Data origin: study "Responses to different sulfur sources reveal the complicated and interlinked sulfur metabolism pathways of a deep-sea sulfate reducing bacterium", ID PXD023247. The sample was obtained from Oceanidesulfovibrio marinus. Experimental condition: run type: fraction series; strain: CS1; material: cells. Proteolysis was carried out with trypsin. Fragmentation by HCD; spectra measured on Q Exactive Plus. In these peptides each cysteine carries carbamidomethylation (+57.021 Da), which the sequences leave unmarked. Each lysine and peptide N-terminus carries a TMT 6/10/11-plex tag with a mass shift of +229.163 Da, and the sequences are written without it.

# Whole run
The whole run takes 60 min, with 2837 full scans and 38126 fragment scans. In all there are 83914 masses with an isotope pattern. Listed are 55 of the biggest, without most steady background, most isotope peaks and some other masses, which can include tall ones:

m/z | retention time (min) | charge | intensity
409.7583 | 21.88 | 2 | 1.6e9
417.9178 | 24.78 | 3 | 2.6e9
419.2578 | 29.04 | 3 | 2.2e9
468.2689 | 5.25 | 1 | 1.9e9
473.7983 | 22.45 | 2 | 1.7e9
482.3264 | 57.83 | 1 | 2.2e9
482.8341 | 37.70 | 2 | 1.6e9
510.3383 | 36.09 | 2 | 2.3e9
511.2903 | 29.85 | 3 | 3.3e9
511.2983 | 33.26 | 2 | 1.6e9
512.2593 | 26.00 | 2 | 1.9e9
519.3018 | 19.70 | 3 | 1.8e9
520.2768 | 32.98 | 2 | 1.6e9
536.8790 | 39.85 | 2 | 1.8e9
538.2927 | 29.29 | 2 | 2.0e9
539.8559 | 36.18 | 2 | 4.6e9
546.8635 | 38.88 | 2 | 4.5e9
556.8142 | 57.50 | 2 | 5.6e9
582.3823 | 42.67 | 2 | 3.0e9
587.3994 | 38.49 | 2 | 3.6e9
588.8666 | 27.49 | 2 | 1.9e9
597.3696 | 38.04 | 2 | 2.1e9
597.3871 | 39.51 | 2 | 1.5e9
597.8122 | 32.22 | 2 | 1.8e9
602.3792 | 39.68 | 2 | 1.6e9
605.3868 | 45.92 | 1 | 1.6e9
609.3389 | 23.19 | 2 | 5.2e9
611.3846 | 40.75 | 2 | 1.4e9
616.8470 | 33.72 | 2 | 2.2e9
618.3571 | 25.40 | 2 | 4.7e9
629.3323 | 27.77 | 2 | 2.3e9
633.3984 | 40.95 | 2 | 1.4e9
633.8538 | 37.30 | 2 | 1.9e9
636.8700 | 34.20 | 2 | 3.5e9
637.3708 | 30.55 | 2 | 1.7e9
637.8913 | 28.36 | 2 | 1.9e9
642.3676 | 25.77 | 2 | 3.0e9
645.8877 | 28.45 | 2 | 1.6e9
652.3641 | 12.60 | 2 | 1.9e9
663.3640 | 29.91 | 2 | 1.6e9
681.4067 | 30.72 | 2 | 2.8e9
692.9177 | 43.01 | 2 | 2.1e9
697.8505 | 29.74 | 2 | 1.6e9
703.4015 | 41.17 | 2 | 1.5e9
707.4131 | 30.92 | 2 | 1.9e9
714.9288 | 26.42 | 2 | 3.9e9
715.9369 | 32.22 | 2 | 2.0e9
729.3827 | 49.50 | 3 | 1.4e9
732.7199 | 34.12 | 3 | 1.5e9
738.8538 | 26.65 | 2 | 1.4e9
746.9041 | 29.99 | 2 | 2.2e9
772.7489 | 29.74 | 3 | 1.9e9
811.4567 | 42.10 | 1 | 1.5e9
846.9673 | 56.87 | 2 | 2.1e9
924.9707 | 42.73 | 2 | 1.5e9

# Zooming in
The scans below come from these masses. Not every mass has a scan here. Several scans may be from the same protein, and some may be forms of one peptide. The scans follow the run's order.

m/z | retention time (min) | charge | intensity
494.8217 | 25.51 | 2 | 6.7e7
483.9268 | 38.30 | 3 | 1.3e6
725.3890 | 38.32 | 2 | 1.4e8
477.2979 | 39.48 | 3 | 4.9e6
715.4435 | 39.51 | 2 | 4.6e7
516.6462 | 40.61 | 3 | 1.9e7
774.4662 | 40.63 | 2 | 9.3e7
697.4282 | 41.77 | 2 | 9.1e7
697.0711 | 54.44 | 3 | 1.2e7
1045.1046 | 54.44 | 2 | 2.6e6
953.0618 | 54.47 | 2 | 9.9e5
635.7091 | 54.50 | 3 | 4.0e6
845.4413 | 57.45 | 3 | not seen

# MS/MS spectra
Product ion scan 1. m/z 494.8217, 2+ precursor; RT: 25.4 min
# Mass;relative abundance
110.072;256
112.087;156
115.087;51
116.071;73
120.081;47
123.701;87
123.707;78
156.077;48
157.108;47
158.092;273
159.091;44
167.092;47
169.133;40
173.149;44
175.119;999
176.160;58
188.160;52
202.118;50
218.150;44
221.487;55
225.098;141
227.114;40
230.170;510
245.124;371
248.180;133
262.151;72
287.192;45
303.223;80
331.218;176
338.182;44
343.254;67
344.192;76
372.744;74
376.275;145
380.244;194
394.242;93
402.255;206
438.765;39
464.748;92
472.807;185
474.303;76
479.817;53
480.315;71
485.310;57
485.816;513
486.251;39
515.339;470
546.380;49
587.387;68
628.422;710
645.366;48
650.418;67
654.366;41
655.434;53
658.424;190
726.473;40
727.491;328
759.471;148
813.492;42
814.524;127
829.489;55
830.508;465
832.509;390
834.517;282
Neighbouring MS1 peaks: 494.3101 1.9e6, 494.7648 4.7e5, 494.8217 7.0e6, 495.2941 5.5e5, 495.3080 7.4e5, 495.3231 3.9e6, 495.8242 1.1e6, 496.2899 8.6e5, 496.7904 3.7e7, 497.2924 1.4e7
Peak annotations:
  175.119 y1
  262.151 y2
  474.303 y4
  587.387 y5
  658.424 y6
  331.218 b1
  402.255 b2
  515.339 b3
  628.422 b4
  727.491 b5
  814.524 b6
  157.108 y1-H2O
  158.092 y1-NH3
  245.124 y2-NH3
  344.192 y3-NH3
  303.223 a1
  485.816 precursor-H2O^2
  112.087 imm. R-NH3
  230.170 tag ion
Candidate: TAILVSR
Reliability: confident, 99%
Source protein: Formyltetrahydrofolate deformylase (purU, A0A6P1ZM78)

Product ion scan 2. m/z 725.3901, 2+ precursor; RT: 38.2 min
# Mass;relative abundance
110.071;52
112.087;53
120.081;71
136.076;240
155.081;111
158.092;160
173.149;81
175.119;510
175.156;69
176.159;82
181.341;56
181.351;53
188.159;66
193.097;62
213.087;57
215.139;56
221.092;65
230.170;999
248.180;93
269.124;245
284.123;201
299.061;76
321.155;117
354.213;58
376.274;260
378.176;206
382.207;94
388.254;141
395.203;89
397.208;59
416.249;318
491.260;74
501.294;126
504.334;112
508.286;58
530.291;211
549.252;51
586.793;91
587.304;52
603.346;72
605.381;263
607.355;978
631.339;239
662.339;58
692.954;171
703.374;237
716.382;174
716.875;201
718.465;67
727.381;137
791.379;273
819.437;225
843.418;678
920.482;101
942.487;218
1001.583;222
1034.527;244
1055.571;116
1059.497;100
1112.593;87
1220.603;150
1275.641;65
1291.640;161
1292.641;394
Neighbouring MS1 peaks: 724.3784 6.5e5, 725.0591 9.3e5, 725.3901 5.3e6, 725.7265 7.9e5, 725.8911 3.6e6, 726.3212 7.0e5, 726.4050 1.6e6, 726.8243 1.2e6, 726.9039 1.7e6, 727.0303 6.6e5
Peak annotations:
  175.119 y1
  395.203 y3
  508.286 y4
  607.355 y5
  819.437 y7
  920.482 y8
  1034.527 y9
  416.249 b1
  530.291 b2
  631.339 b3
  843.418 b5
  942.487 b6
  1055.571 b7
  1112.593 b8
  158.092 y1-NH3
  321.155 y2-NH3
  378.176 y3-NH3
  491.260 y4-NH3
  388.254 a1
  603.346 a3
  716.382 precursor-H2O^2
  716.875 precursor-NH3^2
  193.097 internal GY-CO
  213.087 internal PD
  221.092 internal GY
  112.087 imm. R-NH3
  136.076 imm. Y
  230.170 tag ion
Candidate: WNTPDVIGYR
Reliability: confident, 99%
Source protein: Uncharacterized protein (E8L03_19445, A0ABX6NJX2)

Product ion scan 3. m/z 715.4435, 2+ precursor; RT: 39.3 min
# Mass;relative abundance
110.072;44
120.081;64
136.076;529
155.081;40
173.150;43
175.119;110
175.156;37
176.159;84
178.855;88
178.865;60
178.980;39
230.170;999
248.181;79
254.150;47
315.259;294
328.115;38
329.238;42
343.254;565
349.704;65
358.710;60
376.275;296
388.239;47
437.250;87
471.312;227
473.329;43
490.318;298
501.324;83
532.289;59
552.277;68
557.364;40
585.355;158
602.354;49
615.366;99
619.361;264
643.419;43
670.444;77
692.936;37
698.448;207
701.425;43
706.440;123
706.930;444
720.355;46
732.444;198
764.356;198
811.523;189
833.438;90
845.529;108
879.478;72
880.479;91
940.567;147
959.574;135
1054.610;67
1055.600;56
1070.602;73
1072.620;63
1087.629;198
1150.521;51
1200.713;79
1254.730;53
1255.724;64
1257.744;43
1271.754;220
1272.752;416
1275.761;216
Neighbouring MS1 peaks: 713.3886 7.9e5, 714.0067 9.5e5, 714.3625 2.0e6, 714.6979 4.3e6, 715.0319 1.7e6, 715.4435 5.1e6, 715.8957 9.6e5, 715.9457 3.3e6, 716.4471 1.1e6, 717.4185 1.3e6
Peak annotations:
  376.275 y1
  490.318 y2
  619.361 y3
  732.444 y4
  845.529 y5
  959.574 y6
  1087.629 y7
  343.254 b1
  471.312 b2
  585.355 b3
  811.523 b5
  940.567 b6
  1054.610 b7
  1070.602 y7-NH3
  315.259 a1
  557.364 a3
  706.440 precursor-H2O^2
  706.930 precursor-NH3^2
  230.170 tag ion
Candidate: IQNLIENK
Reliability: confident, 99%
Source protein: ABC transporter ATP-binding protein (DQK91_04925, A0A6P1ZK92)

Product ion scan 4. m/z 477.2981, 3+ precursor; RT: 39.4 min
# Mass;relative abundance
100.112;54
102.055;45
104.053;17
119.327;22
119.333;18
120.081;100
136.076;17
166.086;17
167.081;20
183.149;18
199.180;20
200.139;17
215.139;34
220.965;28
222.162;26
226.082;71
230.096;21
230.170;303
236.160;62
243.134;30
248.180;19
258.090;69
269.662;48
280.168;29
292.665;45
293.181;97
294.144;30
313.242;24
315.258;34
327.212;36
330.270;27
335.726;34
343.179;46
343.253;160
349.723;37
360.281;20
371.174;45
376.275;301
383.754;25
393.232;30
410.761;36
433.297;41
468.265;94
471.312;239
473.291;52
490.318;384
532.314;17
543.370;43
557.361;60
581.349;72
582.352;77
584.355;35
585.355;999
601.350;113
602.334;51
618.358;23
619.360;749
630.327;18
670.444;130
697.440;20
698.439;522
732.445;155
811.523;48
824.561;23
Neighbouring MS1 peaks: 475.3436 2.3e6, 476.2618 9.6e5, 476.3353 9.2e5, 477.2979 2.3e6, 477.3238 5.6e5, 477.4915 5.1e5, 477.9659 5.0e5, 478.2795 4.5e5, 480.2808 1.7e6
Same neutral mass as scan 3, at another charge and at about the same time. Recurring here: that scan's b1, b2, b3, b5, y1, y2, y3 and y4.
Peak annotations:
  376.275 y1
  490.318 y2
  619.360 y3
  732.445 y4
  343.253 b1
  471.312 b2
  585.355 b3
  698.439 b4
  811.523 b5
  473.291 y2-NH3
  601.350 y3-H2O
  602.334 y3-NH3
  315.258 a1
  557.361 a3
  670.444 a4
  215.139 internal IE-CO
  243.134 internal IE
  102.055 imm. E
  230.170 tag ion
Candidate: IQNLIENK
Reliability: confident, 99%
Source protein: ABC transporter ATP-binding protein (DQK91_04925, A0A6P1ZK92)

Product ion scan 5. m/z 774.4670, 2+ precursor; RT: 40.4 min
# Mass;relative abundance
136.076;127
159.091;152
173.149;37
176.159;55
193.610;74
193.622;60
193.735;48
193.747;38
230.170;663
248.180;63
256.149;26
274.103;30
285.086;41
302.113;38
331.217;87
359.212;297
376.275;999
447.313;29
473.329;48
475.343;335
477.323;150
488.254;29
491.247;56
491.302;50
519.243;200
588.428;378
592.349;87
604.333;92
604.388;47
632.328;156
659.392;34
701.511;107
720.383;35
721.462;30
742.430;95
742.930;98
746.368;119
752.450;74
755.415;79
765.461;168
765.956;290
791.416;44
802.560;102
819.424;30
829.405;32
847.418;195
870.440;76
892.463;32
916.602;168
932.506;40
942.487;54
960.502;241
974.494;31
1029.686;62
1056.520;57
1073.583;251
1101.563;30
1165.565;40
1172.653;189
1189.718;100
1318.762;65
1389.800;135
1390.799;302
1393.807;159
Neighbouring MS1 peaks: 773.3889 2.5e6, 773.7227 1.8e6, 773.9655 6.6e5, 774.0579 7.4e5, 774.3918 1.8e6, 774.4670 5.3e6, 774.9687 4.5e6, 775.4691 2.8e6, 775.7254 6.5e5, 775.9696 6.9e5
Peak annotations:
  376.275 y1
  475.343 y2
  588.428 y3
  701.511 y4
  802.560 y5
  916.602 y6
  1029.686 y7
  1189.718 y8
  359.212 b1
  519.243 b2
  632.328 b3
  746.368 b4
  847.418 b5
  960.502 b6
  1073.583 b7
  1172.653 b8
  829.405 b5-H2O
  942.487 b6-H2O
  331.217 a1
  491.247 a2
  604.333 a3
  819.424 a5
  932.506 a6
  765.461 precursor-H2O^2
  765.956 precursor-NH3^2
  230.170 tag ion
Candidate: ECINTILVK
Reliability: confident, 99%
Source protein: Uncharacterized protein (E8L03_19445, A0ABX6NJX2)

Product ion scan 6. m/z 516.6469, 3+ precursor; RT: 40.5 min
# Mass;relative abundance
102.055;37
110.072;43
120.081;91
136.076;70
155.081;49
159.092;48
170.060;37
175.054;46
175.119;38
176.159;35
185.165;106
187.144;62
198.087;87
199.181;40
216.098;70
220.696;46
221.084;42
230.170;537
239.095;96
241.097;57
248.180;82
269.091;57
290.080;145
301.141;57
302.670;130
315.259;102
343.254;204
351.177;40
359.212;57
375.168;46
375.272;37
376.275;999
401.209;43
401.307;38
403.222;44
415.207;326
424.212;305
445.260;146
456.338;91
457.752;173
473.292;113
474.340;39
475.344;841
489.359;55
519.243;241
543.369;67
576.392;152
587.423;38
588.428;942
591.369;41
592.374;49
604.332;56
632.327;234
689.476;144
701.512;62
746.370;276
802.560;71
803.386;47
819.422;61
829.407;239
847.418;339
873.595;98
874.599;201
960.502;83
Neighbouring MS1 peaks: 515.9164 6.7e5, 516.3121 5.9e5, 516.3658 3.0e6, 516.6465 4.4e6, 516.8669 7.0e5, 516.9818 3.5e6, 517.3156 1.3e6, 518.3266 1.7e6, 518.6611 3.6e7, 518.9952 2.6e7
Same neutral mass as scan 5, in a different charge state and at about the same time. Shared peaks include that scan's b4, b5, b6, y1, y2, y3, y4 and y5.
Peak annotations:
  376.275 y1
  475.344 y2
  588.428 y3
  701.512 y4
  802.560 y5
  359.212 b1
  519.243 b2
  632.327 b3
  746.370 b4
  847.418 b5
  960.502 b6
  829.407 b5-H2O
  604.332 a3
  819.422 a5
  198.087 internal NT-H2O
  216.098 internal NT
  102.055 imm. E
  230.170 tag ion
Candidate: ECINTILVK
Reliability: confident, 99%
Source protein: Uncharacterized protein (E8L03_19445, A0ABX6NJX2)

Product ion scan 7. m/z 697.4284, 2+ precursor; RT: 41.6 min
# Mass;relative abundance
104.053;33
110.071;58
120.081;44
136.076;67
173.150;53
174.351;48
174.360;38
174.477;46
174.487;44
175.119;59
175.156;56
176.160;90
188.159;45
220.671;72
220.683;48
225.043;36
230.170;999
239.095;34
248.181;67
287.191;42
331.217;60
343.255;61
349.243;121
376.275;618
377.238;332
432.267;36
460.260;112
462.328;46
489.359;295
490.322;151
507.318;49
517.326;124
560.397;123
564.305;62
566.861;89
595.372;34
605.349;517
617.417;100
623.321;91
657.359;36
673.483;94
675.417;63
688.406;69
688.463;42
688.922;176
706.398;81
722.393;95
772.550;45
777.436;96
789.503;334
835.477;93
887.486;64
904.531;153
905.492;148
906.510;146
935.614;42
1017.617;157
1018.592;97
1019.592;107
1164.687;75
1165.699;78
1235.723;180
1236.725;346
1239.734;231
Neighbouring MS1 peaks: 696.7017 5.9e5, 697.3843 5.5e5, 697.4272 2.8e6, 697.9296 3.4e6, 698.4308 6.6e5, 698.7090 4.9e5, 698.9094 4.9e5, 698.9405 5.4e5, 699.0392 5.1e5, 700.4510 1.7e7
Peak annotations:
  376.275 y1
  489.359 y2
  617.417 y3
  789.503 y5
  904.531 y6
  1017.617 y7
  377.238 b1
  490.322 b2
  605.349 b3
  706.398 b4
  777.436 b5
  905.492 b6
  887.486 b6-H2O
  349.243 a1
  462.328 a2
  120.081 imm. F
  230.170 tag ion
Candidate: FLDTAQLK
Reliability: confident, 99%
Source protein: ABC transporter ATP-binding protein (DQK91_04925, A0A6P1ZK92)

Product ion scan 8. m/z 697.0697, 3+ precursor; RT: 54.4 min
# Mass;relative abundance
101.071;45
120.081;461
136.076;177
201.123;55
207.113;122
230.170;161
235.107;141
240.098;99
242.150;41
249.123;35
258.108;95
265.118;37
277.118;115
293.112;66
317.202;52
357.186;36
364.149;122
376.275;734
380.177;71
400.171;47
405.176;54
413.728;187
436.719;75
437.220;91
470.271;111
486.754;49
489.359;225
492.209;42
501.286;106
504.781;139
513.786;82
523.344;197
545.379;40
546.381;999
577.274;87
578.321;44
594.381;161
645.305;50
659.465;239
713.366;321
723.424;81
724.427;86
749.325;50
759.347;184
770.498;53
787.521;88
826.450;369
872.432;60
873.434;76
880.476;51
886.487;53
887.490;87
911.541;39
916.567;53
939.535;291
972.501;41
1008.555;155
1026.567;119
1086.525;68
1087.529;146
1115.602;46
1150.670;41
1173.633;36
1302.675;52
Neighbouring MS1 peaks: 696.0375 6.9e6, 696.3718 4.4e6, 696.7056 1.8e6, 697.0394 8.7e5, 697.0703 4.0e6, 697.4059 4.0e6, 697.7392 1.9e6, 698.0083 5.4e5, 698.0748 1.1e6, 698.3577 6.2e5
Peak annotations:
  376.275 y1
  489.359 y2
  546.381 y3
  659.465 y4
  787.521 y5
  916.567 y6
  1150.670 y8
  317.202 b1
  501.286 b3
  713.366 b5
  826.450 b6
  939.535 b7
  1026.567 b8
  1173.633 b9
  1302.675 b10
  770.498 y5-NH3
  1008.555 b8-H2O
  911.541 a7
  201.123 internal IS
  207.113 internal SF-CO
  235.107 internal SF
  240.098 internal EQ-H2O
  242.150 internal QL
  249.123 internal FE-CO
  258.108 internal EQ
  277.118 internal FE
  364.149 internal SFE
  405.176 internal FEQ
  492.209 internal SFEQ
  101.071 imm. Q
  120.081 imm. F
  230.170 tag ion
Candidate: SPSPDLISFEQLGLK
Reliability: confident, 99%
Source protein: Uncharacterized protein (E8L03_19445, A0ABX6NJX2)

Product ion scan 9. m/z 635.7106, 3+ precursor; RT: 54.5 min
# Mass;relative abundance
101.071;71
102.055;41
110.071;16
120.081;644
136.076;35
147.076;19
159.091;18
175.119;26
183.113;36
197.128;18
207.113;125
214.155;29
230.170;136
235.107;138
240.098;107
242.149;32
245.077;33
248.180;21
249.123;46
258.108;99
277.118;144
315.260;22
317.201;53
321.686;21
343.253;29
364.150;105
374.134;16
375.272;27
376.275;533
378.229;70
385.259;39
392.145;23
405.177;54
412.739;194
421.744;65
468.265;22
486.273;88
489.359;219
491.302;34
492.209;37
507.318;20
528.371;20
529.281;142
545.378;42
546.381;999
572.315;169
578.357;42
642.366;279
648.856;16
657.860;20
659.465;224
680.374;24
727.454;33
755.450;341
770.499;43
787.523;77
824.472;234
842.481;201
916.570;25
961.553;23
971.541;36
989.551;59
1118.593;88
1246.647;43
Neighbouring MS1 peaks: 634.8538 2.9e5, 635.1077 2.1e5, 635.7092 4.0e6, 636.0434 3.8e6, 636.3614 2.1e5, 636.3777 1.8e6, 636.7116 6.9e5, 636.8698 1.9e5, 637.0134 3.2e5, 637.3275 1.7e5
Relative to scan 8, the neutral mass is about 184.08 Da lighter. Shared peaks include scan 8's b1, y1, y2, y3, y4, y5 and y6. Moved by the same mass: that scan's b5 to 529.281 (b3 here), b6 to 642.366 (b4 here), b7 to 755.450 (b5 here), b8 to 842.481 (b6 here), b9 to 989.551 (b7 here).
Peak annotations:
  376.275 y1
  489.359 y2
  546.381 y3
  659.465 y4
  787.523 y5
  916.570 y6
  317.201 b1
  529.281 b3
  642.366 b4
  755.450 b5
  842.481 b6
  989.551 b7
  1118.593 b8
  1246.647 b9
  528.371 y3-H2O
  770.499 y5-NH3
  824.472 b6-H2O
  971.541 b7-H2O
  727.454 a5
  961.553 a7
  207.113 internal SF-CO
  214.155 internal QL-CO
  235.107 internal SF
  240.098 internal EQ-H2O
  242.149 internal QL
  249.123 internal FE-CO
  258.108 internal EQ
  277.118 internal FE
  364.150 internal SFE
  405.177 internal FEQ
  492.209 internal SFEQ
  101.071 imm. Q
  102.055 imm. E
  120.081 imm. F
  230.170 tag ion
Candidate: SPDLISFEQLGLK
Reliability: confident, 99%
Source protein: Uncharacterized protein (E8L03_19445, A0ABX6NJX2)

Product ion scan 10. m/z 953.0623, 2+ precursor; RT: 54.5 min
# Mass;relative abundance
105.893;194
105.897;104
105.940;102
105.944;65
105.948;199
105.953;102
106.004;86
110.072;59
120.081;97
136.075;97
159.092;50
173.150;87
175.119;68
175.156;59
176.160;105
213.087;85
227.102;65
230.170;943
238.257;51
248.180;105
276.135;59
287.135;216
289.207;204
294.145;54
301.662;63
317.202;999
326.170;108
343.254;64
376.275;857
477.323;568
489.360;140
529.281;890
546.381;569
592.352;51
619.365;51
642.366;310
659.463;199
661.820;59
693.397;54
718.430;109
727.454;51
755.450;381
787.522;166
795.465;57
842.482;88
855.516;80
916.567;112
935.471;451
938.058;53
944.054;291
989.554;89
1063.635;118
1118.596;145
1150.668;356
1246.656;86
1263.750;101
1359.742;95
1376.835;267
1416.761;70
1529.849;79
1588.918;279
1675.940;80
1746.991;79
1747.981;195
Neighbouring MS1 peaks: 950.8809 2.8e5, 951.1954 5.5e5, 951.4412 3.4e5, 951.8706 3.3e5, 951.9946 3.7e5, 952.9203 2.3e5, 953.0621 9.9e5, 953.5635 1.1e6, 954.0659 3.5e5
Same neutral mass as scan 9, at another charge and at about the same time. Shared peaks include scan 9's b8, b9, y1, y2, y3, y4, y5 and y6.
Peak annotations:
  376.275 y1
  489.360 y2
  546.381 y3
  659.463 y4
  787.522 y5
  916.567 y6
  1063.635 y7
  1150.668 y8
  1263.750 y9
  1376.835 y10
  1588.918 y12
  317.202 b1
  529.281 b3
  642.366 b4
  755.450 b5
  842.482 b6
  989.554 b7
  1118.596 b8
  1246.656 b9
  1359.742 b10
  1416.761 b11
  1529.849 b12
  289.207 a1
  727.454 a5
  944.054 precursor-H2O^2
  213.087 internal PD
  326.170 internal PDL
  120.081 imm. F
  230.170 tag ion
Candidate: SPDLISFEQLGLK
Reliability: confident, 99%
Source protein: Uncharacterized protein (E8L03_19445, A0ABX6NJX2)

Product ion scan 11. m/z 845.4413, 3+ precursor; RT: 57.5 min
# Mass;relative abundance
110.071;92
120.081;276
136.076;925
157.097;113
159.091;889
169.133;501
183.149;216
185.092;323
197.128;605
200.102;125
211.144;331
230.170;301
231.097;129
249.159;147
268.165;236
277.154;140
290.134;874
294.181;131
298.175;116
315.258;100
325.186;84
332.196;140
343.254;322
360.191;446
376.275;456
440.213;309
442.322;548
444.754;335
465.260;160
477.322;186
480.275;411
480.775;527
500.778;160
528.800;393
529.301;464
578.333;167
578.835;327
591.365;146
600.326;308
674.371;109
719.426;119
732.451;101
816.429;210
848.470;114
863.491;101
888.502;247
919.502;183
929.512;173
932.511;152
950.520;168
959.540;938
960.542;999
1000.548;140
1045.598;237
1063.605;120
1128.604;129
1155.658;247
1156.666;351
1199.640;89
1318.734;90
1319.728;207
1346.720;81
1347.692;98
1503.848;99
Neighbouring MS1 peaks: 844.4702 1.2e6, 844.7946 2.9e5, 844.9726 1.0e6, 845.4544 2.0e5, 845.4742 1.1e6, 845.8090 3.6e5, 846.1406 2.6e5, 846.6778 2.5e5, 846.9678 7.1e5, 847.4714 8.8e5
Peak annotations:
  290.134 y3
  816.429 b5
  929.512 b6
  1000.548 b7
  1128.604 b8
  1199.640 b9
  1346.720 b10
  120.081 imm. F
  230.170 tag ion
Candidate: SLQEEIAQAFCSGALSPLLPSS
Reliability: fairly confident, 90%
Source protein: Uncharacterized protein (E8L03_19445, A0ABX6NJX2)
Probably co-isolated: LFEIMSIPLNDIAEQNTK (3+), giving y1 376.275, y2 477.322, y3 591.365, y4 719.426, b4 732.451, y5 848.470, b5 863.491, y6 919.502, b6 950.520, b7 1063.605

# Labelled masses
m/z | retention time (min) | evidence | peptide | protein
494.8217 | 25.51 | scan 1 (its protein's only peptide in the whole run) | TAILVSR | purU (rests on one peptide)
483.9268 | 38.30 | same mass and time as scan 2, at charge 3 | WNTPDVIGYR | Uncharacterized protein (A0ABX6NJX2)
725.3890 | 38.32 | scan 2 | WNTPDVIGYR | Uncharacterized protein (A0ABX6NJX2)
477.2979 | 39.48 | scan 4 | IQNLIENK | ABC transporter ATP-binding protein (A0A6P1ZK92)
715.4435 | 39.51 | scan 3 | IQNLIENK | ABC transporter ATP-binding protein (A0A6P1ZK92)
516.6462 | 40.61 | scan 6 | ECINTILVK | Uncharacterized protein (A0ABX6NJX2)
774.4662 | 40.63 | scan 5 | ECINTILVK | Uncharacterized protein (A0ABX6NJX2)
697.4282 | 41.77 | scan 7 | FLDTAQLK | ABC transporter ATP-binding protein (A0A6P1ZK92)
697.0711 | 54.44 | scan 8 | SPSPDLISFEQLGLK | Uncharacterized protein (A0ABX6NJX2)
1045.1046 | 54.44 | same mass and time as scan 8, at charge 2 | SPSPDLISFEQLGLK | Uncharacterized protein (A0ABX6NJX2)
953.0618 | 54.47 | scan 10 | SPDLISFEQLGLK | Uncharacterized protein (A0ABX6NJX2)
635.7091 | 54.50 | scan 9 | SPDLISFEQLGLK | Uncharacterized protein (A0ABX6NJX2)
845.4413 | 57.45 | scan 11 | SLQEEIAQAFCSGALSPLLPSS | Uncharacterized protein (A0ABX6NJX2)

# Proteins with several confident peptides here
- Scans 2, 5, 6, 8, 9, 10 and 11: 5 peptides of Uncharacterized protein (E8L03_19445, A0ABX6NJX2). These scans cover residues 26-40, 84-92, 209-218 and 324-345 of its 345 residues.
- Scans 3, 4 and 7: 2 peptides of ABC transporter ATP-binding protein (DQK91_04925, A0A6P1ZK92). These scans cover residues 557-564 and 777-784 of its 841 residues.